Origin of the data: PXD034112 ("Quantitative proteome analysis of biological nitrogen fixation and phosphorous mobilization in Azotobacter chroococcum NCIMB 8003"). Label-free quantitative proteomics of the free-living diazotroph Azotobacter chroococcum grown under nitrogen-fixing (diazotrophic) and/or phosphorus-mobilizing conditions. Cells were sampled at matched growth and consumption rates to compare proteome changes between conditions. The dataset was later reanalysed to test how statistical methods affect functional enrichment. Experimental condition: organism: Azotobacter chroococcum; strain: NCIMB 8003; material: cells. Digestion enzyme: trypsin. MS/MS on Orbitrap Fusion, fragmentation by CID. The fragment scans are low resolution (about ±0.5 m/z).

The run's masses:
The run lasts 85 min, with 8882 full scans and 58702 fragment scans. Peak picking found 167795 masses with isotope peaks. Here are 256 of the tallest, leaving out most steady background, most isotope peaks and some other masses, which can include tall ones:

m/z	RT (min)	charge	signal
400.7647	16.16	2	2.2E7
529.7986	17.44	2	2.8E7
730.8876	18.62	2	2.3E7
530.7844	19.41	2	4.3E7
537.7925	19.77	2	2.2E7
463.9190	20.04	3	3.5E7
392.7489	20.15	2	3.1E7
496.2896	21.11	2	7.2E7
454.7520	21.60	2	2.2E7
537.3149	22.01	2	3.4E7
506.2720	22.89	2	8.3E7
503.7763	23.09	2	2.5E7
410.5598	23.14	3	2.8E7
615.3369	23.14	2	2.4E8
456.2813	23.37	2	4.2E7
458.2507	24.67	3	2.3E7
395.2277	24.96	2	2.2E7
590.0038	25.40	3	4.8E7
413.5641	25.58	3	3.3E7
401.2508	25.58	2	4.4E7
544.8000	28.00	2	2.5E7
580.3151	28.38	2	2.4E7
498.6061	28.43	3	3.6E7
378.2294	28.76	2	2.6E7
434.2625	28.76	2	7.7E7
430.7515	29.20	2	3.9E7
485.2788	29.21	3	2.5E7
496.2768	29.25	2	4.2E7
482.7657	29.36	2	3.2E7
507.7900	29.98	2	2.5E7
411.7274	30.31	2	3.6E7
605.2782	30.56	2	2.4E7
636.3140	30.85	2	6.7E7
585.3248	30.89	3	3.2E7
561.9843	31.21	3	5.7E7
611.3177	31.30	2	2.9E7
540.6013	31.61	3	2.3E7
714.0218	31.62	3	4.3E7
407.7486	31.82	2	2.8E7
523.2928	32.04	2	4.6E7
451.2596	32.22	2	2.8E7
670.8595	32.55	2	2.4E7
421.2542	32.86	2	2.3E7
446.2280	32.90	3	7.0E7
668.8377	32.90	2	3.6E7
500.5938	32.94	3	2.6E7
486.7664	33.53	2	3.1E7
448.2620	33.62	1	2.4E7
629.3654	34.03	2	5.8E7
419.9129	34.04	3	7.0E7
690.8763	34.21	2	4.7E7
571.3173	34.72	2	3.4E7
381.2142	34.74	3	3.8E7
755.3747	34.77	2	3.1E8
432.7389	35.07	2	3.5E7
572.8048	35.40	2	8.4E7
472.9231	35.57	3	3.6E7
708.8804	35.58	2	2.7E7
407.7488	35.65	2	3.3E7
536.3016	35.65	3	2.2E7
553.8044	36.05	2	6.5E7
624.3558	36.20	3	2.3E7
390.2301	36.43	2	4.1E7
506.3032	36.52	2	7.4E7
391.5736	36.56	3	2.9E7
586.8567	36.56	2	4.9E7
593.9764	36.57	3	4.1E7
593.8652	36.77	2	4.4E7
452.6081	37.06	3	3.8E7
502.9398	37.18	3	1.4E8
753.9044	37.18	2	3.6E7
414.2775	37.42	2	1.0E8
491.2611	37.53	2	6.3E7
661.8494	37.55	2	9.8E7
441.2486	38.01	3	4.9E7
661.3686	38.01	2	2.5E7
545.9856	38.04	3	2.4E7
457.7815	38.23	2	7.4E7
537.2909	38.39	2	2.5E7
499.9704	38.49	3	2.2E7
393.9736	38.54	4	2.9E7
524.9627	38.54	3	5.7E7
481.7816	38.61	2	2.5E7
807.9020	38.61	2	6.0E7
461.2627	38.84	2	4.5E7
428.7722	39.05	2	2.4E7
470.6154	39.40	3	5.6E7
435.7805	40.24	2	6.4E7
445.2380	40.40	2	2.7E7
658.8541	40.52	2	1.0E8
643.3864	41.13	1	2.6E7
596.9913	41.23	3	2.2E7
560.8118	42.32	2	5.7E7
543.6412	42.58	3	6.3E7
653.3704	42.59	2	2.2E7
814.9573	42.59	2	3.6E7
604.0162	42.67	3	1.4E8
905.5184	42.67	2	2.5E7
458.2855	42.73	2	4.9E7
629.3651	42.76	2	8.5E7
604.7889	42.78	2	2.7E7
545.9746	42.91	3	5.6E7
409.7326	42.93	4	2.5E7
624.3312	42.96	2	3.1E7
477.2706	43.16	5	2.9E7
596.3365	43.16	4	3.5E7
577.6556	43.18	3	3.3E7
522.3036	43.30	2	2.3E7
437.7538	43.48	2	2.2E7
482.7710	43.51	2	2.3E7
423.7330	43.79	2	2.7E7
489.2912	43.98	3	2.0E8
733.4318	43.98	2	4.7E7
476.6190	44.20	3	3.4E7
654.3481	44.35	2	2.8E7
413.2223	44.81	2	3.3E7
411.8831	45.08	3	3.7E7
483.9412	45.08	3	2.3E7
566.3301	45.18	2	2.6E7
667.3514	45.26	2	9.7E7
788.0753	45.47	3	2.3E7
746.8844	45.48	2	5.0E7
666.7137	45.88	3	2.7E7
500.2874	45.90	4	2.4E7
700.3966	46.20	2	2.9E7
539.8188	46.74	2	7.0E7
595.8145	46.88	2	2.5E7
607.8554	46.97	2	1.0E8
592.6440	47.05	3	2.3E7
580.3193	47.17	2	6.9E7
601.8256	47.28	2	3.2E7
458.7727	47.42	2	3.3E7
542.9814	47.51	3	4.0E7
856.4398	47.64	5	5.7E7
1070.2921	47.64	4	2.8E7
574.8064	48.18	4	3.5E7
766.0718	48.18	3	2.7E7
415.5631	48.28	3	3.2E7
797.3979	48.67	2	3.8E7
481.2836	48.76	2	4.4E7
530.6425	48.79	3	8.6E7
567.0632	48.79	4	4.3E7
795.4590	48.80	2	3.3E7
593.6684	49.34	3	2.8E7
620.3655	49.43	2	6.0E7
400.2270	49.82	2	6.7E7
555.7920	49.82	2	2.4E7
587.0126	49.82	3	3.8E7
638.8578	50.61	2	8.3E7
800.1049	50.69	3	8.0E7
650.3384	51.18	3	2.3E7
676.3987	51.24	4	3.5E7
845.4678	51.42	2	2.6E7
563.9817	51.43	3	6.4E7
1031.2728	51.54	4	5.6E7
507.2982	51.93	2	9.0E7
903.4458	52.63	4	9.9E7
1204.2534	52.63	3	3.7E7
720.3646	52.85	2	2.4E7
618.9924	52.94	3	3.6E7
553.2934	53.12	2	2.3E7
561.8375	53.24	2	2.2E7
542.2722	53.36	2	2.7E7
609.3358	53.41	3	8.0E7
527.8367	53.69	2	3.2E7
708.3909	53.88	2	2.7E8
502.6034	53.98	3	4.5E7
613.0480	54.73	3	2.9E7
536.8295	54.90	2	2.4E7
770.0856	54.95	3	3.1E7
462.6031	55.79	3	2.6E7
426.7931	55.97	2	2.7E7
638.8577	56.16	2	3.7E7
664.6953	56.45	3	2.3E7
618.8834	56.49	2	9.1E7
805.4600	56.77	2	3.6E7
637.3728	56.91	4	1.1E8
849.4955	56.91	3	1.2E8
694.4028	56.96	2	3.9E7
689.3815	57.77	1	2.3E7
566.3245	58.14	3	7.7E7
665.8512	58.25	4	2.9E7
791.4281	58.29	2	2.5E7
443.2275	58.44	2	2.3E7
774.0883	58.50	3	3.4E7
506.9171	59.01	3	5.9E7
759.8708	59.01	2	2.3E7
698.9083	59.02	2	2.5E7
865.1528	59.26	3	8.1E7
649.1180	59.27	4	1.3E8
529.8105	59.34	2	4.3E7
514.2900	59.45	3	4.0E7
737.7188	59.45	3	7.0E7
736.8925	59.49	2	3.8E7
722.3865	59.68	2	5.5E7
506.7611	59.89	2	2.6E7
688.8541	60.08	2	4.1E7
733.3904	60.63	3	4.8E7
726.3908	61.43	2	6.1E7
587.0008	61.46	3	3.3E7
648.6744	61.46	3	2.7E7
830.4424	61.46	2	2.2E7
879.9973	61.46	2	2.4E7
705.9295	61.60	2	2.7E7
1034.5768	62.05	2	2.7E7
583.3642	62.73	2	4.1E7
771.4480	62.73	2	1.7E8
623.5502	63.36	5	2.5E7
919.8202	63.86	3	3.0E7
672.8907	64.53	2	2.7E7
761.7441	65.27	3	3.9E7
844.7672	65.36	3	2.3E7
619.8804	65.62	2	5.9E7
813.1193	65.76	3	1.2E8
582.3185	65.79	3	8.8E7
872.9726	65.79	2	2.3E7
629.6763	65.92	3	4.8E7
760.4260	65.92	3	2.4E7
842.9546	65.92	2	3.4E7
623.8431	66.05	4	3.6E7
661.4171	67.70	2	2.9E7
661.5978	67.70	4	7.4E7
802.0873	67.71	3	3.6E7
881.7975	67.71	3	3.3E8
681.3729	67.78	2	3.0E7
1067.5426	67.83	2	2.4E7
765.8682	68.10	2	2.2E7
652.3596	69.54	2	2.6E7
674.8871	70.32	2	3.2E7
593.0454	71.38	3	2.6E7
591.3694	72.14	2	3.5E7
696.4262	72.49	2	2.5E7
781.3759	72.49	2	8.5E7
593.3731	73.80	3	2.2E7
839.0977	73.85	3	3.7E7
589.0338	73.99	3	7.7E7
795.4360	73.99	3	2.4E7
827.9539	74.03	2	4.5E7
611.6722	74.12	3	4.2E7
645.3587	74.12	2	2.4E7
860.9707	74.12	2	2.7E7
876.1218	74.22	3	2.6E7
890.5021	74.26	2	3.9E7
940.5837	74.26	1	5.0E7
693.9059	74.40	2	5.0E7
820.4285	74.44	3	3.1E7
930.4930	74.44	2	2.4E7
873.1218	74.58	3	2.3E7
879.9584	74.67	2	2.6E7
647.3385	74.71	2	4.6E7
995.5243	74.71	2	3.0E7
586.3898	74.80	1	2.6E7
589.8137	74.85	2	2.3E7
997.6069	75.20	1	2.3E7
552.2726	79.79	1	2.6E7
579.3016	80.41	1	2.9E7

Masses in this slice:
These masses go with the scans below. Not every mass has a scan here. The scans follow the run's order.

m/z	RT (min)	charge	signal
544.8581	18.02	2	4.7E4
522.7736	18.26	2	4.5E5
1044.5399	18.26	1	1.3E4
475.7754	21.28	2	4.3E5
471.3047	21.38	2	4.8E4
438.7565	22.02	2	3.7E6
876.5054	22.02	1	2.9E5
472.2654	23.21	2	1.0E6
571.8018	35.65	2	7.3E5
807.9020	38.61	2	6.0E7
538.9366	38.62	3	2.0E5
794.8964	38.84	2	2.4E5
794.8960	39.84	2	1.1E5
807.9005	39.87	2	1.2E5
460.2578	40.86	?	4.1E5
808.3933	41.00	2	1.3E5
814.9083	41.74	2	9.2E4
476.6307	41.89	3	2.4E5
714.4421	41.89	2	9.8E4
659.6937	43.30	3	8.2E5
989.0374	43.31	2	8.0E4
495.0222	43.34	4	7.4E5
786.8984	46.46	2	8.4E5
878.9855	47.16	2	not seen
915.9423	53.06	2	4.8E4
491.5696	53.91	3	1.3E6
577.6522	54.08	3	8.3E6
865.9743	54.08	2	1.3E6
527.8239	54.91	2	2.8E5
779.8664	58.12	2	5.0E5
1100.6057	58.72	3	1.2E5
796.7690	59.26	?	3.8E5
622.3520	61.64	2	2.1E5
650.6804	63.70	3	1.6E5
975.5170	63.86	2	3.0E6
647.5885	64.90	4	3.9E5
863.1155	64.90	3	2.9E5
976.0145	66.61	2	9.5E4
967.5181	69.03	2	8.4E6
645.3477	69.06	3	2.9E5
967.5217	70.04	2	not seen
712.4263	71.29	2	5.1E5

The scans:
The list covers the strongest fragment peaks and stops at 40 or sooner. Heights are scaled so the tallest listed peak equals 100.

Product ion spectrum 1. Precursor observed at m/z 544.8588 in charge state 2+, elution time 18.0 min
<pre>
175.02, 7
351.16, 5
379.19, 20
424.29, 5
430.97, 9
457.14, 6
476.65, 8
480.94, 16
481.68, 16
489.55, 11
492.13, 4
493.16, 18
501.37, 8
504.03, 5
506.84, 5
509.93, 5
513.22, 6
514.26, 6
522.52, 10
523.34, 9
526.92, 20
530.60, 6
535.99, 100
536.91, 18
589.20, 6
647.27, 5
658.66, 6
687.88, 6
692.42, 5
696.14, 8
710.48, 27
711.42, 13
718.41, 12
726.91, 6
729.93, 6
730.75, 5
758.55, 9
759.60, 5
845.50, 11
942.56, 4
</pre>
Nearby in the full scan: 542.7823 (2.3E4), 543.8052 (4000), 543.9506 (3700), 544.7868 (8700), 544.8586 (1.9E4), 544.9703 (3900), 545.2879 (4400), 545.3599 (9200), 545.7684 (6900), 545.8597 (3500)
Leading candidate: AGIHPLKKPK
ID confidence: almost certain
Assigned peaks:
y6: 710.48
y7++: 424.29
y8++: 480.94
b4: 379.19
b6: 589.20
b8: 845.50
b9: 942.56
y6-H2O: 692.42
a4: 351.16
p-H2O++: 535.99
y6 isotope: 711.42

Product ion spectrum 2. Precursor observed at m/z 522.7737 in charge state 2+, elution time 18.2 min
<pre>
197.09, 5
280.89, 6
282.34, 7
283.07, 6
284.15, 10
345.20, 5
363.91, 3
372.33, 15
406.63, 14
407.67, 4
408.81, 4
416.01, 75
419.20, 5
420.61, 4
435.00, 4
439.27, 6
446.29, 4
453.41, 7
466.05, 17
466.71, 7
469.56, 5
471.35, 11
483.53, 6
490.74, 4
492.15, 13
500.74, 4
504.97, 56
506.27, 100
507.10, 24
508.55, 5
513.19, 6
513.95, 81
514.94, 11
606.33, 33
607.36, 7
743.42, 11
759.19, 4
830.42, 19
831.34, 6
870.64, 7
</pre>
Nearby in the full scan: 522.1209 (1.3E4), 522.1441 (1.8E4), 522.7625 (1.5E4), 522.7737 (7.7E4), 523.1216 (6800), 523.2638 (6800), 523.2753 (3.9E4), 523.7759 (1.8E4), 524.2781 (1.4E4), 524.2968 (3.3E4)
Leading candidate: LTSHC(+57.02)TVAR
ID confidence: almost certain
Assigned peaks:
y3: 345.20
y4: 446.29
y5: 606.33
y6: 743.42
y6++: 372.33
y7: 830.42
y7++: 416.01
b4: 439.27
b8: 870.64
y7-H2O++: 406.63
b2-H2O: 197.09
b3-H2O: 284.15
p-H2O++: 513.95
y5 isotope: 607.36
y7 isotope: 831.34

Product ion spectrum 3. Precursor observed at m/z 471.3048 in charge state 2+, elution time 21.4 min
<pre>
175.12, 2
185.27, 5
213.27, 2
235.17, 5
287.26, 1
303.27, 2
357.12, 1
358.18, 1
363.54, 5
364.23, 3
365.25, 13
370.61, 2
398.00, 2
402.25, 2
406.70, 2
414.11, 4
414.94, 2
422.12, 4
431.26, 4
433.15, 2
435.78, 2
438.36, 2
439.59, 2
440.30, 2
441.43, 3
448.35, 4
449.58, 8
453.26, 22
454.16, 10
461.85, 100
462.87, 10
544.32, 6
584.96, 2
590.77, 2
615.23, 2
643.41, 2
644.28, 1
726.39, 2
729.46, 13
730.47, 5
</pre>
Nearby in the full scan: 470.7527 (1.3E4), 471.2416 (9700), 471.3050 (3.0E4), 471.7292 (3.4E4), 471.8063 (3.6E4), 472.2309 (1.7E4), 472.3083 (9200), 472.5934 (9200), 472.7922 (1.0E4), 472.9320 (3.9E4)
Leading candidate: VIGQIKQR
ID confidence: almost certain
Assigned peaks:
y1: 175.12
y3: 431.26
y4: 544.32
y6: 729.46
y6++: 365.25
b2: 213.27
a2: 185.27
p-H2O++: 461.85
y6 isotope: 730.47

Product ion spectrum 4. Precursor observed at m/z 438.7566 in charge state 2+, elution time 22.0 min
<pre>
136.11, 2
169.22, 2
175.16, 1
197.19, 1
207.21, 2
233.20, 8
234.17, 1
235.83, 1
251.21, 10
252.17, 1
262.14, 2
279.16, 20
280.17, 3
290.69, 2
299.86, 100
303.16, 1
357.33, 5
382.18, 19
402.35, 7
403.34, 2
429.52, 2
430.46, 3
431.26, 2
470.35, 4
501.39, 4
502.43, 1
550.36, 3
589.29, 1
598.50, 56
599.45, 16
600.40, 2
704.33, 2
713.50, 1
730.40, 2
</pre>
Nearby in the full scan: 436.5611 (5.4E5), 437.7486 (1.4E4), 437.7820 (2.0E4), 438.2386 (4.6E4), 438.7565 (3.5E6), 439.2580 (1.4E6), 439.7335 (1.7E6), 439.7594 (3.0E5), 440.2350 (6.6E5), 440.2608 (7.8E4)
Leading candidate: YDPVVRK
ID confidence: almost certain
Assigned peaks:
y3: 402.35
y4: 501.39
y5: 598.50
y5++: 299.86
b2: 279.16
b6: 730.40
a2 or y4++: 251.21
y3 isotope: 403.34
y4 isotope: 502.43
y5 isotope: 599.45

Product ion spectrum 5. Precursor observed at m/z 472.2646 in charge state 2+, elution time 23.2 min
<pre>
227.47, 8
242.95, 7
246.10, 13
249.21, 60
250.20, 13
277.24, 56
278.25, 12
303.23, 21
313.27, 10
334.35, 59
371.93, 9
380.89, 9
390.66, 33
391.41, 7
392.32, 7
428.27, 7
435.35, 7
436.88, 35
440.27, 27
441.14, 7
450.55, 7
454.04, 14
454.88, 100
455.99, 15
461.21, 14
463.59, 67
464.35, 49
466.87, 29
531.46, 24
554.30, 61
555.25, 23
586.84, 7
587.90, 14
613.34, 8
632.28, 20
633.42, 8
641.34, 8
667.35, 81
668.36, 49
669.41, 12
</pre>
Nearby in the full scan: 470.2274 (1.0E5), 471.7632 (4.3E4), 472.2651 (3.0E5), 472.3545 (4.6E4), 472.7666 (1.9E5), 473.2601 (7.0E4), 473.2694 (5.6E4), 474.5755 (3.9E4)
Leading candidate: YIINHGAR
ID confidence: about even
Alternative assignments: YLINHGAR [about even]
Assigned peaks (first sequence):
y2: 246.10
y3: 303.23
y4: 440.27
y5: 554.30
y6: 667.35
y6++: 334.35
y7++: 390.66
b2: 277.24
b5: 641.34
a2: 249.21
p-H2O++: 463.59
y4 isotope: 441.14
y5 isotope: 555.25

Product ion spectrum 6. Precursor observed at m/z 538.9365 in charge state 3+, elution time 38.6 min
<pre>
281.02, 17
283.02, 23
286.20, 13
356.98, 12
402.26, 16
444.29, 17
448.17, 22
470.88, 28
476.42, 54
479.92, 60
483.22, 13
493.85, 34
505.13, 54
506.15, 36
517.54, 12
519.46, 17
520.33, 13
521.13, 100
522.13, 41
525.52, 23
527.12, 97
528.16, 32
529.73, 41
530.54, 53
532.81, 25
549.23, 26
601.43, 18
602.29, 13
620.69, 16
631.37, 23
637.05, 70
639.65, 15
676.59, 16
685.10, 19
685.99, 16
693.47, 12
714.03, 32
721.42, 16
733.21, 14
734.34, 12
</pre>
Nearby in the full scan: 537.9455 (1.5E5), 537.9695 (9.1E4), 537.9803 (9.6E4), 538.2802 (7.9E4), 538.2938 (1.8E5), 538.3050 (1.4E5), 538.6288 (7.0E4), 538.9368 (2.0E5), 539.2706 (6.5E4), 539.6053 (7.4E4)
Leading candidate: GLGPDSPVASNATESGR
ID confidence: highly likely
Assigned peaks:
y4: 448.17
y5: 549.23
b6: 527.12
b6 isotope: 528.16

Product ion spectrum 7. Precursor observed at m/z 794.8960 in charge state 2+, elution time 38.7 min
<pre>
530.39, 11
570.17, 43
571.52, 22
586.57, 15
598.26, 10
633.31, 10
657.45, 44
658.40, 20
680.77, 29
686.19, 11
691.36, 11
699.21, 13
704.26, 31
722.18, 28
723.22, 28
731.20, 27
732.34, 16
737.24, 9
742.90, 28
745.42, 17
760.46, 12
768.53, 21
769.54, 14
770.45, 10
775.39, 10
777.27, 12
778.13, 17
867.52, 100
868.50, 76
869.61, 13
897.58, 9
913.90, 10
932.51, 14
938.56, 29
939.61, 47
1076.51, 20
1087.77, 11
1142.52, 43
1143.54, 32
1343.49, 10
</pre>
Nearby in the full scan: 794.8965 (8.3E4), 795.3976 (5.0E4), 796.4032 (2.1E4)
Leading candidate: TSEEGM(+15.99)APLSGPAVAR
ID confidence: almost certain
Assigned peaks:
y6: 570.17
y7: 657.45
y9: 867.52
y10: 938.56
y12: 1142.52
b7: 722.18
b9: 932.51
b11: 1076.51
b14: 1343.49
b6-H2O: 633.31
b7-H2O: 704.26
y7 isotope: 658.40
y12 isotope: 1143.54

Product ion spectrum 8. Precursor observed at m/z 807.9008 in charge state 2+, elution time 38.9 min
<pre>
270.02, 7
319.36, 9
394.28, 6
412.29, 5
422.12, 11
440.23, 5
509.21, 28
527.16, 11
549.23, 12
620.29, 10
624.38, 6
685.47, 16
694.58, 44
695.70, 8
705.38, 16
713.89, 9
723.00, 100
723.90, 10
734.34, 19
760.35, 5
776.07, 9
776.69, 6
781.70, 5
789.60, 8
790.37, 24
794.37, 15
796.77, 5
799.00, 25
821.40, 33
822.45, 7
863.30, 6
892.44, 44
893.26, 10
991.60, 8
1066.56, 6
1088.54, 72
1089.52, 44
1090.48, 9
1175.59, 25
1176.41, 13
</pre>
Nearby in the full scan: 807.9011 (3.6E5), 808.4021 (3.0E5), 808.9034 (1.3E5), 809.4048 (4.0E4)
Leading candidate: GLGPDSPVASNATESGR
ID confidence: almost certain
Assigned peaks:
y3: 319.36
y5: 549.23
y6: 620.29
y7: 734.34
y8: 821.40
y9: 892.44
y10: 991.60
y11: 1088.54
y12: 1175.59
y14++: 694.58
y15++: 723.00
b5: 440.23
b6: 527.16
b7: 624.38
b9: 794.37
b12: 1066.56
y14-H2O++: 685.47
y15-H2O++: 713.89
b5-H2O: 422.12
b6-H2O: 509.21
b8-H2O: 705.38
b10-H2O: 863.30
a5: 412.29
p-H2O++: 799.00
y8 isotope: 822.45
y9 isotope: 893.26
y11 isotope: 1089.52
y12 isotope: 1176.41

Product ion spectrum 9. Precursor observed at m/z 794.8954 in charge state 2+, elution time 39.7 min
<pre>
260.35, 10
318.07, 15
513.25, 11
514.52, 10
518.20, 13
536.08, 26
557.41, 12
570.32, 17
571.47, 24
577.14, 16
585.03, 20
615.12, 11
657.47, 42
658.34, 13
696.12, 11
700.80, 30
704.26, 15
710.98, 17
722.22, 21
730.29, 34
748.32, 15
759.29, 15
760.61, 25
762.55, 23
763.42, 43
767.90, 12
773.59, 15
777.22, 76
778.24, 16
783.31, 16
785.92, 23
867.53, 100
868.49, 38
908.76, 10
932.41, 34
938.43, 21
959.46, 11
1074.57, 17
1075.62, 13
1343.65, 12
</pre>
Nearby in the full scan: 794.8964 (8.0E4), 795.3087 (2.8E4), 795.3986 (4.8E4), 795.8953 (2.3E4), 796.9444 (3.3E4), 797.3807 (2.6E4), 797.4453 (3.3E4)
The same precursor as scan 7. Shared peaks include that scan's b7, b9, b14, y6, y7, y9 and y10.
Leading candidate: TSEEGM(+15.99)APLSGPAVAR
ID confidence: almost certain
Assigned peaks:
y5: 513.25
y6: 570.32
y7: 657.47
y9: 867.53
y10: 938.43
y14++: 700.80
b3: 318.07
b7: 722.22
b9: 932.41
b14: 1343.65
b7-H2O: 704.26
p-H2O++: 785.92
y7 isotope: 658.34
y9 isotope: 868.49

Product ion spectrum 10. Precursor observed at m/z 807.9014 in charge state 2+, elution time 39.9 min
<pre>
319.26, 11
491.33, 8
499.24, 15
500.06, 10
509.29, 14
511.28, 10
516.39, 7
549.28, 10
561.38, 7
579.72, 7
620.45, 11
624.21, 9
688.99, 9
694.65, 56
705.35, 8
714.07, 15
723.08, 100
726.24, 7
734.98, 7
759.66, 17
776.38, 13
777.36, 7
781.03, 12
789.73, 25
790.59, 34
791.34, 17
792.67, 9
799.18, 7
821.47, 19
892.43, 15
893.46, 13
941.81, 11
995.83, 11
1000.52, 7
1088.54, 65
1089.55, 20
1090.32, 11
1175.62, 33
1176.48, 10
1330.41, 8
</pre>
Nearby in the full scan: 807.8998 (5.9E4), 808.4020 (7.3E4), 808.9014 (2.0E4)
The same precursor as scan 8. Recurring here: that scan's y5, y6, y8, y9, y11, y12, y14++ and y15++.
Leading candidate: GLGPDSPVASNATESGR
ID confidence: almost certain
Assigned peaks:
y3: 319.26
y5: 549.28
y6: 620.45
y8: 821.47
y9: 892.43
y11: 1088.54
y12: 1175.62
y14++: 694.65
y15++: 723.08
b7: 624.21
y15-H2O++: 714.07
b6-H2O: 509.29
b8-H2O: 705.35
b9-H2O: 776.38
a6: 499.24
p-H2O++: 799.18
b9-H2O isotope: 777.36
y11 isotope: 1089.55
y12 isotope: 1176.48

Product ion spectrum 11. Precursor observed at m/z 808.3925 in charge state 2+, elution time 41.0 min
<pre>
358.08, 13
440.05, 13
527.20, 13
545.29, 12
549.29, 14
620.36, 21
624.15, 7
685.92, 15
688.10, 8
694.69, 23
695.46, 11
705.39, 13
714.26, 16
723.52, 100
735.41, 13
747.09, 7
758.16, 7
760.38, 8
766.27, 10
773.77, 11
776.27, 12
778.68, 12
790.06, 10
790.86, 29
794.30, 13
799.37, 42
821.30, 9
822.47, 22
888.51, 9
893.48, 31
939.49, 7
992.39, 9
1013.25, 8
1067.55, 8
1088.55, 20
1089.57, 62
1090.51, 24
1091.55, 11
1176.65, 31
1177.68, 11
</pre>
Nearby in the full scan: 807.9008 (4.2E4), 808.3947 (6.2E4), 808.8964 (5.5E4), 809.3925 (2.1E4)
Compared with scan 8, the neutral mass is about 0.98 Da heavier. The peaks in common include that scan's b6, y5 and y6.
Leading candidate: GLGPDSPVASN(+0.98)ATESGR
ID confidence: almost certain
Assigned peaks:
y5: 549.29
y6: 620.36
y7: 735.41
y8: 822.47
y9: 893.48
y10: 992.39
y11: 1089.57
y11++: 545.29
y12: 1176.65
b6: 527.20
b12: 1067.55
b8-H2O: 705.39
b8 or y15++: 723.52
p-H2O++: 799.37
y11 isotope: 1090.51
y12 isotope: 1177.68

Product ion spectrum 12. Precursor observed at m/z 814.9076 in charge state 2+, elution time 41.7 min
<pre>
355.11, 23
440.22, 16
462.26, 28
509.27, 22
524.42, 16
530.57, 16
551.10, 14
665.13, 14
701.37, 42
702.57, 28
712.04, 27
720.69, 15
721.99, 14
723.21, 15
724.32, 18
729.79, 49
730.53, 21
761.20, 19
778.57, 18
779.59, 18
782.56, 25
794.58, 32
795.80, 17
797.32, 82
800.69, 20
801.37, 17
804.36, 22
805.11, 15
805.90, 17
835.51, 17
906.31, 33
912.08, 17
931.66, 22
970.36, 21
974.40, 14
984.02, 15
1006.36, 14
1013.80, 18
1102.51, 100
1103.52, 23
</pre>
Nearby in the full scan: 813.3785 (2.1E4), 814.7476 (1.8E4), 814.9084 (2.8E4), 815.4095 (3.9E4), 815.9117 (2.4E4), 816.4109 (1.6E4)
Leading candidate: GLGPDSPVASNATE(+14.02)SGR
ID confidence: less likely
Assigned peaks:
y4: 462.26
y8: 835.51
y9: 906.31
y11: 1102.51
y14++: 701.37
y15++: 729.79
b5: 440.22
b8: 723.21
b9: 794.58
b6-H2O: 509.27
p-H2O++: 805.90
y11 isotope: 1103.52

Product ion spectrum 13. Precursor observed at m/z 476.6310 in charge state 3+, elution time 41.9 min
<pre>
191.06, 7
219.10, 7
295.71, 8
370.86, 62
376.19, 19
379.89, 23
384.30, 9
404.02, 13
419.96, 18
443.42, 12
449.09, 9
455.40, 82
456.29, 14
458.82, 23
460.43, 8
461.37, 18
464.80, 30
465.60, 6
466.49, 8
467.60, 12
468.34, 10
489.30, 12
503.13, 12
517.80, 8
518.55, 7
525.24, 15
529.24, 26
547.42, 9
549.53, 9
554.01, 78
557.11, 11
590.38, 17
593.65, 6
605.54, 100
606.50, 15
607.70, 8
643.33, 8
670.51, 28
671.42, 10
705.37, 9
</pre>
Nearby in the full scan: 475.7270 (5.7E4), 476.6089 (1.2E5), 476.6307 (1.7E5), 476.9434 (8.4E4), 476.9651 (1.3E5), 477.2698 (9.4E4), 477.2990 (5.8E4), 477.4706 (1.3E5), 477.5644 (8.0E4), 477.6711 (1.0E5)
Leading candidate: LTRWLSLVQRR
ID confidence: highly likely
Assigned peaks:
y6++: 379.89
b4: 557.11
b9++: 549.53
y8++ or a4: 529.24

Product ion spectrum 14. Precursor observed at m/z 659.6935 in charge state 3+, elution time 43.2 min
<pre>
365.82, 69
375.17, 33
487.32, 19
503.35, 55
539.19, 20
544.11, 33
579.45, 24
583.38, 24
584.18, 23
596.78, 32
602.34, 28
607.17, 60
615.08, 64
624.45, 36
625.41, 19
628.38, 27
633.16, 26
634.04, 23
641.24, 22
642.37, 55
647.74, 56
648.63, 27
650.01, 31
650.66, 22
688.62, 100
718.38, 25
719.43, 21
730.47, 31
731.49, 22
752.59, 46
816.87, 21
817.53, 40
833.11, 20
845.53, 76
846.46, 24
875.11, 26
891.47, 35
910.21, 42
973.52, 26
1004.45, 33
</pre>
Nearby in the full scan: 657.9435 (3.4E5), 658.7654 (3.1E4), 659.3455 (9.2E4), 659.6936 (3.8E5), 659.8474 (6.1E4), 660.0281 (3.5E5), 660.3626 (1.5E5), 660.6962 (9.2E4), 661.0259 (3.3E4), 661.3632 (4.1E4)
Leading candidate: GTADEKFAALQDAGVKTVR
ID confidence: almost certain
Assigned peaks:
y3: 375.17
y4: 503.35
y7: 730.47
y7++: 365.82
y8: 845.53
y9: 973.52
y9++: 487.32
y10++: 544.11
y11++: 579.45
y12++: 615.08
y14++: 752.59
y15++: 816.87
y16+++: 583.38
y17++: 910.21
y17+++: 607.17
b9: 891.47
b10: 1004.45
b12++: 624.45
y5 or b6: 602.34
y13++ or b14++: 688.62
y8 isotope: 846.46

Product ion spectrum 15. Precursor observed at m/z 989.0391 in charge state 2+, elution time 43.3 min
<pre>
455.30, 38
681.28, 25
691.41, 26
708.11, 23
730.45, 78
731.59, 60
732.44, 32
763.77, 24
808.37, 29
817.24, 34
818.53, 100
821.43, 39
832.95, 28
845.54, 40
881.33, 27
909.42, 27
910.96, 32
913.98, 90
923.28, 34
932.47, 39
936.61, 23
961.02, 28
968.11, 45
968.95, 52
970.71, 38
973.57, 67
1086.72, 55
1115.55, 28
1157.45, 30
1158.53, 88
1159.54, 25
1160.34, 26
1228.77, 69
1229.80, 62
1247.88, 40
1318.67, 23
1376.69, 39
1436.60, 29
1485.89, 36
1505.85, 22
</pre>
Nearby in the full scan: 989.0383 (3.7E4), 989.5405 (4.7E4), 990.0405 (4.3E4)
The same neutral mass as scan 14, at another charge and at about the same time. Shared peaks include that scan's y7, y8, y9 and y15++.
Leading candidate: GTADEKFAALQDAGVKTVR
ID confidence: highly likely
Assigned peaks:
y7: 730.45
y8: 845.54
y9: 973.57
y10: 1086.72
y12: 1228.77
y15++: 817.24
b13: 1318.67
b11-NH3: 1115.55
y12 isotope: 1229.80

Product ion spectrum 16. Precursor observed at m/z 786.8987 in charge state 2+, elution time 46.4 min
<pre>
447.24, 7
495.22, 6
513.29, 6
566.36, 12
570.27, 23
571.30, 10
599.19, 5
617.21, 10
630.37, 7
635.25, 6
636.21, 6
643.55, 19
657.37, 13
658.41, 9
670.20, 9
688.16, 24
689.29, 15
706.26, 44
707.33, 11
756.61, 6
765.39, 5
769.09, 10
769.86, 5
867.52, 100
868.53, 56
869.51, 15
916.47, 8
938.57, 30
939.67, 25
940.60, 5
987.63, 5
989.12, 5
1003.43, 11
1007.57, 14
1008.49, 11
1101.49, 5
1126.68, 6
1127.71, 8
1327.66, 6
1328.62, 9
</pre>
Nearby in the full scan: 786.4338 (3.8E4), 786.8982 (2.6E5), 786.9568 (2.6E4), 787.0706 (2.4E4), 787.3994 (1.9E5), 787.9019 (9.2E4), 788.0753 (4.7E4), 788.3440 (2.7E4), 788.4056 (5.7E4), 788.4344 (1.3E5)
Against scan 9, this peptide measures about 15.99 Da lighter. Recurring here: that scan's y5, y6, y7, y9 and y10. Moved by the same mass: scan 9's b7 to 706.26, b9 to 916.47, b14 to 1327.66.
Leading candidate: TSEEGMAPLSGPAVAR
ID confidence: highly likely
Assigned peaks:
y5: 513.29
y6: 570.27
y7: 657.37
y9: 867.52
y10: 938.57
y12: 1126.68
b4: 447.24
b6: 635.25
b7: 706.26
b9: 916.47
b10: 1003.43
b14: 1327.66
y5-H2O: 495.22
b6-H2O: 617.21
b7-H2O: 688.16
y6 isotope: 571.30
b7 isotope: 707.33
y9 isotope: 868.53

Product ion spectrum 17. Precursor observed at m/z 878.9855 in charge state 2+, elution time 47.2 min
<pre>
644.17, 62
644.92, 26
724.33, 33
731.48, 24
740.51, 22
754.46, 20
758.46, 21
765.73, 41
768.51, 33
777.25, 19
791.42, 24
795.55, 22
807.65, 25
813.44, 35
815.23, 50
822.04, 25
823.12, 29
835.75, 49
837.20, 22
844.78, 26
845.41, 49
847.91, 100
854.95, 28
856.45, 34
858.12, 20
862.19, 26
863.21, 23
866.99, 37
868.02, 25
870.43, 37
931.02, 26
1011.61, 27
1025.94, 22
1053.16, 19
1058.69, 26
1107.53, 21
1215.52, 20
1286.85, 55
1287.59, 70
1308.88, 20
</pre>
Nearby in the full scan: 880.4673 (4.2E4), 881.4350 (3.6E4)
Leading candidate: TAINAPMQGSAADIIKR
ID confidence: about even
Assigned peaks:
y10: 1058.69
y12: 1286.85
y12++: 644.17
p-H2O++: 870.43

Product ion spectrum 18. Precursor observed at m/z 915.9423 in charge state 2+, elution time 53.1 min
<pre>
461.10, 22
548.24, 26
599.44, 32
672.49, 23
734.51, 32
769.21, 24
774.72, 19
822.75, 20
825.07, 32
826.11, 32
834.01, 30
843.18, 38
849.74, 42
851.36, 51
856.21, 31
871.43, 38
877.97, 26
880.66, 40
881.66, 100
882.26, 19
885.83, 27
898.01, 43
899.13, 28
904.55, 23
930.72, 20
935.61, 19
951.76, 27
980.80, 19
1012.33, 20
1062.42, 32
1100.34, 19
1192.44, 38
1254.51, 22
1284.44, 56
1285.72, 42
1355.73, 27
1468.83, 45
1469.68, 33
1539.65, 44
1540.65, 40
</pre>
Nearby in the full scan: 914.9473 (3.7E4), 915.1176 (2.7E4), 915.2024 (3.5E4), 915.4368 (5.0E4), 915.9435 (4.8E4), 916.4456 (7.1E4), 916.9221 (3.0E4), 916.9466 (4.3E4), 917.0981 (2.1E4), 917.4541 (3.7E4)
Leading candidate: KYPGTPEYQQYLSEQ
ID confidence: less likely
Assigned peaks:
y10: 1284.44
y13: 1539.65
b10: 1192.44
b11: 1355.73
b12: 1468.83
b12 isotope: 1469.68
y13 isotope: 1540.65

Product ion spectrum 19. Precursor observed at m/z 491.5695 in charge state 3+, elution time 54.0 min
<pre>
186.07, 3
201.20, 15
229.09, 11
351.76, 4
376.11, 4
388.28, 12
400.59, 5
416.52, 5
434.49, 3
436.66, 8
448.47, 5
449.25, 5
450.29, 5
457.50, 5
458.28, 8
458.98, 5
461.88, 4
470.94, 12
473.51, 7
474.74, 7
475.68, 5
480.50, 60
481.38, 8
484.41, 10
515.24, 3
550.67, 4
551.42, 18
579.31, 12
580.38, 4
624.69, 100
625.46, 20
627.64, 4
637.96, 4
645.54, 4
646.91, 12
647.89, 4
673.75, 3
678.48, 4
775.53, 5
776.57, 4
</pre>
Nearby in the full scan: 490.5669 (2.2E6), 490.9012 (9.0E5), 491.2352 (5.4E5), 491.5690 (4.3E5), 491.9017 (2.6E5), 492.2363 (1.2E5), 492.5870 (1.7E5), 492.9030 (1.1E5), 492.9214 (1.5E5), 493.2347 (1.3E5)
Leading candidate: no reliable match

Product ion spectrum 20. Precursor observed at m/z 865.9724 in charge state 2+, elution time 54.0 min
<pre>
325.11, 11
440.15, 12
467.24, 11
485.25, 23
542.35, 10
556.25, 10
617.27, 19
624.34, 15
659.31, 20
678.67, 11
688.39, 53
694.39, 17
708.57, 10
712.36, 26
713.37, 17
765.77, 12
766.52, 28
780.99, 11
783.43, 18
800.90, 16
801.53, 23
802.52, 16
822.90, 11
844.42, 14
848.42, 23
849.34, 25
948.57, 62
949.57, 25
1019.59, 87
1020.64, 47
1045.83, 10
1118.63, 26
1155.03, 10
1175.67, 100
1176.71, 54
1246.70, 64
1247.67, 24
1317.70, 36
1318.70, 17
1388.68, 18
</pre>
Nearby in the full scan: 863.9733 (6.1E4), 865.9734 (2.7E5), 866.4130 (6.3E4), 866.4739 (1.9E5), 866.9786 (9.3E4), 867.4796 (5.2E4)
Leading candidate: AEAAAAAGVAFLAENAKR
ID confidence: almost certain
Assigned peaks:
y5: 617.27
y6: 688.39
y7: 801.53
y8: 948.57
y9: 1019.59
y10: 1118.63
y11: 1175.67
y12: 1246.70
y12++: 624.34
y13: 1317.70
y13++: 659.31
y14: 1388.68
b6: 485.25
b7: 556.25
b9: 712.36
b10: 783.43
b4-H2O: 325.11
b6-H2O: 467.24
b9-H2O: 694.39
y8 isotope: 949.57
y9 isotope: 1020.64
y11 isotope: 1176.71
y12 isotope: 1247.67
y13 isotope: 1318.70

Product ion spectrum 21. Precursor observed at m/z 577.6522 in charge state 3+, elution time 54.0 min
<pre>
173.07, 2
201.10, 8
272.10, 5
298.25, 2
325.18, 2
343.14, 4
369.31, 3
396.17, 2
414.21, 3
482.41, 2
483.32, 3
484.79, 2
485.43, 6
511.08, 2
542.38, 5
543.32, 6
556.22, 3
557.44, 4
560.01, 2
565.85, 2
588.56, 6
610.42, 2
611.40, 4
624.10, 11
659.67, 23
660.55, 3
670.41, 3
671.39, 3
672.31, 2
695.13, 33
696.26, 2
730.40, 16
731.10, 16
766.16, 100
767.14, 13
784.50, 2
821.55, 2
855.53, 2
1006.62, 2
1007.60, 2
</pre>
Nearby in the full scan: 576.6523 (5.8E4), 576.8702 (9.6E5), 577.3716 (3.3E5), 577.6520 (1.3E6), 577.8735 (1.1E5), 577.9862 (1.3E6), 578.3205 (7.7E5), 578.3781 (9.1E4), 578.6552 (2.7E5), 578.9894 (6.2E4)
Same neutral mass as scan 20, at another charge and at about the same time. Recurring here: scan 20's b7, y12++ and y13++.
Leading candidate: AEAAAAAGVAFLAENAKR
ID confidence: highly likely
Assigned peaks:
y11++: 588.56
y12++: 624.10
y13++: 659.67
y14++: 695.13
y15++: 730.40
y16++: 766.16
b2: 201.10
b3: 272.10
b4: 343.14
b5: 414.21
b7: 556.22
y6-NH3: 671.39
y7-NH3: 784.50
a2: 173.07
y6-NH3 isotope: 672.31

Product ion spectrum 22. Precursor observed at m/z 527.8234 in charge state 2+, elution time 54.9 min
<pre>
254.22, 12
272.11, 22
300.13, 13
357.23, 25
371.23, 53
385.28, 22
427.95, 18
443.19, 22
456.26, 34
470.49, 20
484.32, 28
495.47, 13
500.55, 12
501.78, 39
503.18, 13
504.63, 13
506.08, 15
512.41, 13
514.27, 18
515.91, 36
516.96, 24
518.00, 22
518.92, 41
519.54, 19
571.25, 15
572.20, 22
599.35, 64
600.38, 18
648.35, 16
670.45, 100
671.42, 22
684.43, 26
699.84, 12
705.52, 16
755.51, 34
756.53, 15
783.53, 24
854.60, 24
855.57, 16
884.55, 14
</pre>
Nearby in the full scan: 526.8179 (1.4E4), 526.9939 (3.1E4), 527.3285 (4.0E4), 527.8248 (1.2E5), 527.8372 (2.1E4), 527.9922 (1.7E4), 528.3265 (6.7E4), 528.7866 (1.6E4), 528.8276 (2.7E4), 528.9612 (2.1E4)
Leading candidate: LSALADIPVR
ID confidence: almost certain
Assigned peaks:
y3: 371.23
y4: 484.32
y5: 599.35
y6: 670.45
y7: 783.53
y8: 854.60
y8++: 427.95
b3: 272.11
b4: 385.28
b5: 456.26
b6: 571.25
b7: 684.43
b3-H2O: 254.22
a4: 357.23
p-H2O++: 518.92
y5 isotope: 600.38
y6 isotope: 671.42
y8 isotope: 855.57

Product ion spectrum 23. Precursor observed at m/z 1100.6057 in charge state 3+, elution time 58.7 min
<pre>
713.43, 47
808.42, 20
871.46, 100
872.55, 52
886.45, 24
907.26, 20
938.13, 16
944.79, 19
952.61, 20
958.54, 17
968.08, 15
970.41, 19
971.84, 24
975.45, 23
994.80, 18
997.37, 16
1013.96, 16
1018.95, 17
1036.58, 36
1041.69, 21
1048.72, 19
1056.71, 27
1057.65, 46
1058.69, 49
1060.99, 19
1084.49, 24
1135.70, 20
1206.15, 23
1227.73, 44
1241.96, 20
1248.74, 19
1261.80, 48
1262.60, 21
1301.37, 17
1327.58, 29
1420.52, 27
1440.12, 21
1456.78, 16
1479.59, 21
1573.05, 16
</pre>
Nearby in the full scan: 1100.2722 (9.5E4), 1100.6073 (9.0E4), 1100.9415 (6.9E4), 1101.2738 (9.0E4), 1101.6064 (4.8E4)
Leading candidate: SIAMGSTEGLKRGLNVNNTGAGISVPVGTATLGR picked at isotope +1
ID confidence: about even
Assigned peaks:
y9: 871.46
y10: 970.41
y11: 1057.65
y13: 1227.73
y16: 1456.78
y26++: 1261.80
y29++: 1420.52
b21++: 1036.58
y10-H2O: 952.61
y9 isotope: 872.55

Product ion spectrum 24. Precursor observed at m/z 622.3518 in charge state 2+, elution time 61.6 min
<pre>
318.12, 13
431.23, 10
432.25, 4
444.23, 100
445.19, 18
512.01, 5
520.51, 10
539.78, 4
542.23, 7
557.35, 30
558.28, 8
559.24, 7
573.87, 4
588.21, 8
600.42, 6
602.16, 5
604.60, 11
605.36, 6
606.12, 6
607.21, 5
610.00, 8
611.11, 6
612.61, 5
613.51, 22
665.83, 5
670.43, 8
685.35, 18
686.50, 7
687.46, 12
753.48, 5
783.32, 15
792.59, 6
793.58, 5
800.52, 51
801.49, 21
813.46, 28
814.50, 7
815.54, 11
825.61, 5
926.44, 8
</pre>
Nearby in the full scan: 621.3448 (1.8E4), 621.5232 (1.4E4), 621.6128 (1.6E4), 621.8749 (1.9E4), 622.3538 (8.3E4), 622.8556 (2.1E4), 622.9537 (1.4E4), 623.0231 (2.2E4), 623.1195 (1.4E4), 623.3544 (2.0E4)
Leading candidate: GFLLQQLPGDR
ID confidence: almost certain
Assigned peaks:
y4: 444.23
y5: 557.35
y6: 685.35
y7: 813.46
y8: 926.44
y9++: 520.51
b3: 318.12
b4: 431.23
b6: 687.46
b7: 800.52
b5-NH3: 542.23
b6-NH3: 670.43
b7-NH3: 783.32
p-H2O++: 613.51
y4 isotope: 445.19
y5 isotope: 558.28
y6 isotope: 686.50
b7 isotope: 801.49
y7 isotope: 814.50

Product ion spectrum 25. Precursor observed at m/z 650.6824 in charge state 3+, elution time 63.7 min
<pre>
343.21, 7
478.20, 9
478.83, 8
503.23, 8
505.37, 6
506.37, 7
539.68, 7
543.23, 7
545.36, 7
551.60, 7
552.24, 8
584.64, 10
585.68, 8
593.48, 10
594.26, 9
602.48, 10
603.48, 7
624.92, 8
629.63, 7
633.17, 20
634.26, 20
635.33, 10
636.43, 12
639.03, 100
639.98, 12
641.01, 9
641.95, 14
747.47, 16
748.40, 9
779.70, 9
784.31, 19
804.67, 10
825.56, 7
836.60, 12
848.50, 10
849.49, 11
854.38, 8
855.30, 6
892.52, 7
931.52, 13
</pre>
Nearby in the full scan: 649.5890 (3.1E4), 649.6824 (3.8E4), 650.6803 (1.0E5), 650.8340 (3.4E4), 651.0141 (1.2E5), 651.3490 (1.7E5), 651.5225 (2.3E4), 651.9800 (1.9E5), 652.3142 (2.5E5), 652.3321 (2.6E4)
Leading candidate: NM(+15.99)IQVDLNGTTLQYPVK
ID confidence: highly likely
Assigned peaks:
y3: 343.21
y4: 506.37
y6: 747.47
y7: 848.50
b4: 503.23
b14++: 804.67
b11-H2O++: 593.48
b11++ or b5: 602.48
y6 isotope: 748.40

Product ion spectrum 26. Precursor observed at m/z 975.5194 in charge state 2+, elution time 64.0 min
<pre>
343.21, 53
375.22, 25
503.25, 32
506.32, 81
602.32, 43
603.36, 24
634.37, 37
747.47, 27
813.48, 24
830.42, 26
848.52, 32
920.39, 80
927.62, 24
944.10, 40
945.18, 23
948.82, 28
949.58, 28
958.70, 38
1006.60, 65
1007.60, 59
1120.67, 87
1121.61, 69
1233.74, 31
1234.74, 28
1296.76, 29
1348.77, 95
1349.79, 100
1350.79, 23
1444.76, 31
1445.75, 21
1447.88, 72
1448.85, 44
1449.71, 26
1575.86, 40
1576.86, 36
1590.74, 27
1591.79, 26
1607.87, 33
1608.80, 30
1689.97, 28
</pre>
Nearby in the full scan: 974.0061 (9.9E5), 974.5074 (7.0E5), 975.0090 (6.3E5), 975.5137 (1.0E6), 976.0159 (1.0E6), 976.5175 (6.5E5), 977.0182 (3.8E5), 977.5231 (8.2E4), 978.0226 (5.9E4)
Same neutral mass as scan 25, at another charge and at about the same time. The peaks in common include scan 25's b4, y3, y4, y6 and y7.
Leading candidate: NM(+15.99)IQVDLNGTTLQYPVK
ID confidence: almost certain
Assigned peaks:
y3: 343.21
y4: 506.32
y5: 634.37
y6: 747.47
y7: 848.52
y8: 949.58
y9: 1006.60
y10: 1120.67
y11: 1233.74
y12: 1348.77
y13: 1447.88
y14: 1575.86
b3: 375.22
b4: 503.25
b5: 602.32
b7: 830.42
b13: 1444.76
b14: 1607.87
b7-NH3: 813.48
b14-NH3: 1590.74
y10 isotope: 1121.61
y11 isotope: 1234.74
y12 isotope: 1349.79
b13 isotope: 1445.75
y13 isotope: 1448.85
y14 isotope: 1576.86
b14-NH3 isotope: 1591.79
b14 isotope: 1608.80

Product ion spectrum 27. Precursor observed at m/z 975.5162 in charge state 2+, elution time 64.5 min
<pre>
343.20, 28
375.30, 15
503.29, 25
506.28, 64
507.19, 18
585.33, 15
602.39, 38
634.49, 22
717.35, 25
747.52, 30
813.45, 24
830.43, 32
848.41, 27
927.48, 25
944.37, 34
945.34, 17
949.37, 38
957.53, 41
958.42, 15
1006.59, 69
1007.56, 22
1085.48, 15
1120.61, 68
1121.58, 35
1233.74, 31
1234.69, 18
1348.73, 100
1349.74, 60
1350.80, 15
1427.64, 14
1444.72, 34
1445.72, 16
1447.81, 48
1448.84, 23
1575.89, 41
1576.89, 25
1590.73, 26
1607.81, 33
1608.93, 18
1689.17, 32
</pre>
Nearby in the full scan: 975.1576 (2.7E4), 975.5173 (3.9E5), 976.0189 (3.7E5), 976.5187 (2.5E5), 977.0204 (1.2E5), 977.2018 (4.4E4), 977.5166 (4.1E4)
Same precursor as scan 26. Shared peaks include scan 26's y7, y8, y9, y10, y11, y12, y13 and y14.
Leading candidate: NM(+15.99)IQVDLNGTTLQYPVK
ID confidence: almost certain
Assigned peaks:
y3: 343.20
y4: 506.28
y5: 634.49
y6: 747.52
y7: 848.41
y8: 949.37
y9: 1006.59
y10: 1120.61
y11: 1233.74
y12: 1348.73
y13: 1447.81
y14: 1575.89
y15: 1689.17
b3: 375.30
b4: 503.29
b5: 602.39
b6: 717.35
b7: 830.43
b8: 944.37
b13: 1444.72
b14: 1607.81
b5-NH3: 585.33
b7-NH3: 813.45
b8-NH3: 927.48
b10-NH3: 1085.48
b13-NH3: 1427.64
b14-NH3: 1590.73
y4 isotope: 507.19
b8 isotope: 945.34
y9 isotope: 1007.56
y10 isotope: 1121.58
y11 isotope: 1234.69
y12 isotope: 1349.74
b13 isotope: 1445.72
y13 isotope: 1448.84
y14 isotope: 1576.89
b14 isotope: 1608.93

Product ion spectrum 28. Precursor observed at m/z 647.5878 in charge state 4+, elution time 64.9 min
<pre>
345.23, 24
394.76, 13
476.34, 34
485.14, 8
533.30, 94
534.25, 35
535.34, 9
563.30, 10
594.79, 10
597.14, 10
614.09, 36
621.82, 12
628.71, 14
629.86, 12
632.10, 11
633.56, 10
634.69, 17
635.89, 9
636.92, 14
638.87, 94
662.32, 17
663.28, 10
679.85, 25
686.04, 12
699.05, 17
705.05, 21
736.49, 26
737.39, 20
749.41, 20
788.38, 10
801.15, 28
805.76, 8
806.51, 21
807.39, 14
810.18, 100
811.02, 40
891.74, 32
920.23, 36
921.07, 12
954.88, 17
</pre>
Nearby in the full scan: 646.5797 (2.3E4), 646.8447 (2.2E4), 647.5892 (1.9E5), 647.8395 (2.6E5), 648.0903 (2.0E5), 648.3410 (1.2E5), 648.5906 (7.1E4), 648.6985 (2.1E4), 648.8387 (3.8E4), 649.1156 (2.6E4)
Leading candidate: ENKLDSAYIRPLAFYGSEGMGLR
ID confidence: almost certain
Assigned peaks:
y3: 345.23
y4: 476.34
y5: 533.30
y6: 662.32
y7: 749.41
y8: 806.51
b13++: 736.49
b14++: 810.18
b15++: 891.74
b16++: 920.23
b16+++: 614.09
b18+++: 686.04
b19+++: 705.05
y8-H2O: 788.38
b14-H2O++: 801.15
y5 isotope: 534.25
y8 isotope: 807.39

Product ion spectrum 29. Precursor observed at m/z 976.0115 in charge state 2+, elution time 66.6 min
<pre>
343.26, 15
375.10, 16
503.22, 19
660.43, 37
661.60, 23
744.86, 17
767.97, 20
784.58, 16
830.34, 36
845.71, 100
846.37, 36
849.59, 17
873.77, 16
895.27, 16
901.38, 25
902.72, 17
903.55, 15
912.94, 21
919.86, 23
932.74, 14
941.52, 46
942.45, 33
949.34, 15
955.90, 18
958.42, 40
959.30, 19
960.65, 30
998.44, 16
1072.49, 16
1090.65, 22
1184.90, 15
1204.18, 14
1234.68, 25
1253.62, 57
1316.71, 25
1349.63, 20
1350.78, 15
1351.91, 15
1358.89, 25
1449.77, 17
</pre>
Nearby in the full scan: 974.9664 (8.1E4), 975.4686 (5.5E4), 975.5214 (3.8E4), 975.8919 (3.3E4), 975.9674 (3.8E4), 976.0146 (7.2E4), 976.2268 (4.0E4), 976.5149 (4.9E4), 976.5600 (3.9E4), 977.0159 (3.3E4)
Leading candidate: NM(+15.99)IQVDLN(+0.98)GTTLQYPVK
ID confidence: about even
Alternative assignments: NM(+15.99)IQVDLNGTTLQ(+0.98)YPVK [about even]
Assigned peaks (first sequence):
y3: 343.26
y8: 949.34
y11: 1234.68
y12: 1349.63
y15++: 845.71
b3: 375.10
b4: 503.22
b7: 830.34
y12 isotope: 1350.78

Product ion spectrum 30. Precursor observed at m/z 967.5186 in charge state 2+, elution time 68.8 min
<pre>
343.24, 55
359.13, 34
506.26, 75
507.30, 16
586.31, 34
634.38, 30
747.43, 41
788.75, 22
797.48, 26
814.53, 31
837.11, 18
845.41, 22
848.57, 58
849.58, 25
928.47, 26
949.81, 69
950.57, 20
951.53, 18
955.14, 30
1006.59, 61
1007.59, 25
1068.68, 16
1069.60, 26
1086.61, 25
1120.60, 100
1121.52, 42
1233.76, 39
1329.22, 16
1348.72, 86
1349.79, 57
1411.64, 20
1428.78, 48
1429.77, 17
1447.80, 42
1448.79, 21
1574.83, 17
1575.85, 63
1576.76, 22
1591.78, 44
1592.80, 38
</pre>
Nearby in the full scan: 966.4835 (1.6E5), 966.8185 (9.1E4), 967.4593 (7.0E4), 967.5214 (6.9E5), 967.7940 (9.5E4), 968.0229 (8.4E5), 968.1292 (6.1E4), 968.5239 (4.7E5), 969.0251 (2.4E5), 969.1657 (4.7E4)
Against scan 27, this peptide measures about 16.00 Da lighter. Shared peaks include scan 27's y6, y7, y9, y10, y11, y12, y13 and y14. Shifted by that mass: scan 27's b3 to 359.13, b5 to 586.31, b7 to 814.53, b8 to 928.47, b13 to 1428.78.
Leading candidate: NMIQVDLNGTTLQYPVK
ID confidence: almost certain
Assigned peaks:
y3: 343.24
y4: 506.26
y5: 634.38
y6: 747.43
y7: 848.57
y9: 1006.59
y10: 1120.60
y11: 1233.76
y12: 1348.72
y13: 1447.80
y14: 1575.85
y14++: 788.75
y15++: 845.41
b3: 359.13
b5: 586.31
b7: 814.53
b8: 928.47
b10: 1086.61
b13: 1428.78
b14: 1591.78
b7-NH3: 797.48
b10-NH3: 1069.60
b13-NH3: 1411.64
b14-NH3: 1574.83
y4 isotope: 507.30
y7 isotope: 849.58
y9 isotope: 1007.59
y10 isotope: 1121.52
y12 isotope: 1349.79
y13 isotope: 1448.79
y14 isotope: 1576.76
b14 isotope: 1592.80

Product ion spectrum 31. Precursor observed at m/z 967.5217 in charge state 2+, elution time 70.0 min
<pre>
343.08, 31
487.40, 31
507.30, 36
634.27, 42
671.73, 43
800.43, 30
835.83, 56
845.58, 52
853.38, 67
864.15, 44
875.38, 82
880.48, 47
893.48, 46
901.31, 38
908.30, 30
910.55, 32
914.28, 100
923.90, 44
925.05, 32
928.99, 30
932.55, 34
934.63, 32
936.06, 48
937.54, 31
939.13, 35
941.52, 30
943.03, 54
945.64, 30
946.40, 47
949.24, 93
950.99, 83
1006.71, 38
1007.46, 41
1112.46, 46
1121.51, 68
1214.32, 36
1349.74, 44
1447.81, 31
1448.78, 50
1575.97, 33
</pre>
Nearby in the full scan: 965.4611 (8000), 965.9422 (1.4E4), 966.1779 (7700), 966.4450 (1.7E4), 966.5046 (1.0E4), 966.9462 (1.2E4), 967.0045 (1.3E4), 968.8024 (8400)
Same precursor as scan 30. Shared peaks include that scan's y3, y5, y9, y13 and y14.
Leading candidate: NMIQVDLNGTTLQYPVK
ID confidence: highly likely
Assigned peaks:
y3: 343.08
y5: 634.27
y8: 949.24
y9: 1006.71
y13: 1447.81
y14: 1575.97
y16++: 910.55
b4: 487.40

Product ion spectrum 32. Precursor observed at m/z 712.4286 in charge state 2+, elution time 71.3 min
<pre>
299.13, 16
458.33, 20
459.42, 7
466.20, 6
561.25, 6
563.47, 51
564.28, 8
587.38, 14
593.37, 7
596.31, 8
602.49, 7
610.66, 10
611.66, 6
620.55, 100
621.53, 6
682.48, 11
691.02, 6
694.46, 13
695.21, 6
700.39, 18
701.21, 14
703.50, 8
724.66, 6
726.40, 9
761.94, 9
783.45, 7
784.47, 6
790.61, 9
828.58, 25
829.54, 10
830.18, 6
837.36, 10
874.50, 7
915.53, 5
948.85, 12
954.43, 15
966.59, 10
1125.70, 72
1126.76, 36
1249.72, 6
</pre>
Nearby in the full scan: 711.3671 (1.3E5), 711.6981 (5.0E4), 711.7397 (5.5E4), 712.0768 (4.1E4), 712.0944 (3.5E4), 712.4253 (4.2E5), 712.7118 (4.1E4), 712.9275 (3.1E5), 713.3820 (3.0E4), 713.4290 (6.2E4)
Leading candidate: ALNPSLQIEGLLR
ID confidence: almost certain
Assigned peaks:
y4: 458.33
y5: 587.38
y6: 700.39
y7: 828.58
y10: 1125.70
y10++: 563.47
y11++: 620.55
b3: 299.13
b6: 596.31
b8: 837.36
b9: 966.59
b12: 1249.72
y6-H2O: 682.48
b5-NH3: 466.20
p-H2O++: 703.50
y4 isotope: 459.42
y7 isotope: 829.54
y10 isotope: 1126.76

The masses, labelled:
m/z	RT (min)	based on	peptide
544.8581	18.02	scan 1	AGIHPLKKPK
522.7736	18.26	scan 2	LTSHC(+57.02)TVAR
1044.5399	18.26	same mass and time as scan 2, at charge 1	LTSHC(+57.02)TVAR
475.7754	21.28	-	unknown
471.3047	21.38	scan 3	VIGQIKQR
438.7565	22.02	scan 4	YDPVVRK
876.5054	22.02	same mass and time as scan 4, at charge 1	YDPVVRK
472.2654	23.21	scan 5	YIINHGAR (I or L uncertain)
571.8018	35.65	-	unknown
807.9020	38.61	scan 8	GLGPDSPVASNATESGR
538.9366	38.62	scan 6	GLGPDSPVASNATESGR
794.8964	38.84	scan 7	TSEEGM(+15.99)APLSGPAVAR
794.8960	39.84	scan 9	TSEEGM(+15.99)APLSGPAVAR
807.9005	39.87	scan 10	GLGPDSPVASNATESGR
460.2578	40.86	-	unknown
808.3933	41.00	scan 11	GLGPDSPVASN(+0.98)ATESGR
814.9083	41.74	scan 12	GLGPDSPVASNATE(+14.02)SGR (only a guess)
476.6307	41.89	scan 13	LTRWLSLVQRR
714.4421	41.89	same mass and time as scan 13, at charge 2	LTRWLSLVQRR
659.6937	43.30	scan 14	GTADEKFAALQDAGVKTVR
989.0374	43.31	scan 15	GTADEKFAALQDAGVKTVR
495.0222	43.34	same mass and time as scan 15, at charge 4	GTADEKFAALQDAGVKTVR
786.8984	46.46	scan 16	TSEEGMAPLSGPAVAR
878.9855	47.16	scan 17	TAINAPMQGSAADIIKR (only a guess)
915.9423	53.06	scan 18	KYPGTPEYQQYLSEQ (only a guess)
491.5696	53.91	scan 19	unknown
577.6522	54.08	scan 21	AEAAAAAGVAFLAENAKR
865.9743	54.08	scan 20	AEAAAAAGVAFLAENAKR
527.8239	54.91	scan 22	LSALADIPVR
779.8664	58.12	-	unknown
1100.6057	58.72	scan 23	SIAMGSTEGLKRGLNVNNTGAGISVPVGTATLGR picked at isotope +1 (uncertain)
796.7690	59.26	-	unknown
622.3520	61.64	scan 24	GFLLQQLPGDR
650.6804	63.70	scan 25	NM(+15.99)IQVDLNGTTLQYPVK
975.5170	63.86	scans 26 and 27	NM(+15.99)IQVDLNGTTLQYPVK
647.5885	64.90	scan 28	ENKLDSAYIRPLAFYGSEGMGLR
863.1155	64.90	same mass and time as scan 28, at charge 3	ENKLDSAYIRPLAFYGSEGMGLR
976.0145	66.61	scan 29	NM(+15.99)IQVDLN(+0.98)GTTLQYPVK (site uncertain)
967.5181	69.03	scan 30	NMIQVDLNGTTLQYPVK
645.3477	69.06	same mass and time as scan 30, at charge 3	NMIQVDLNGTTLQYPVK
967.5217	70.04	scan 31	NMIQVDLNGTTLQYPVK
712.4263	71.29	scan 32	ALNPSLQIEGLLR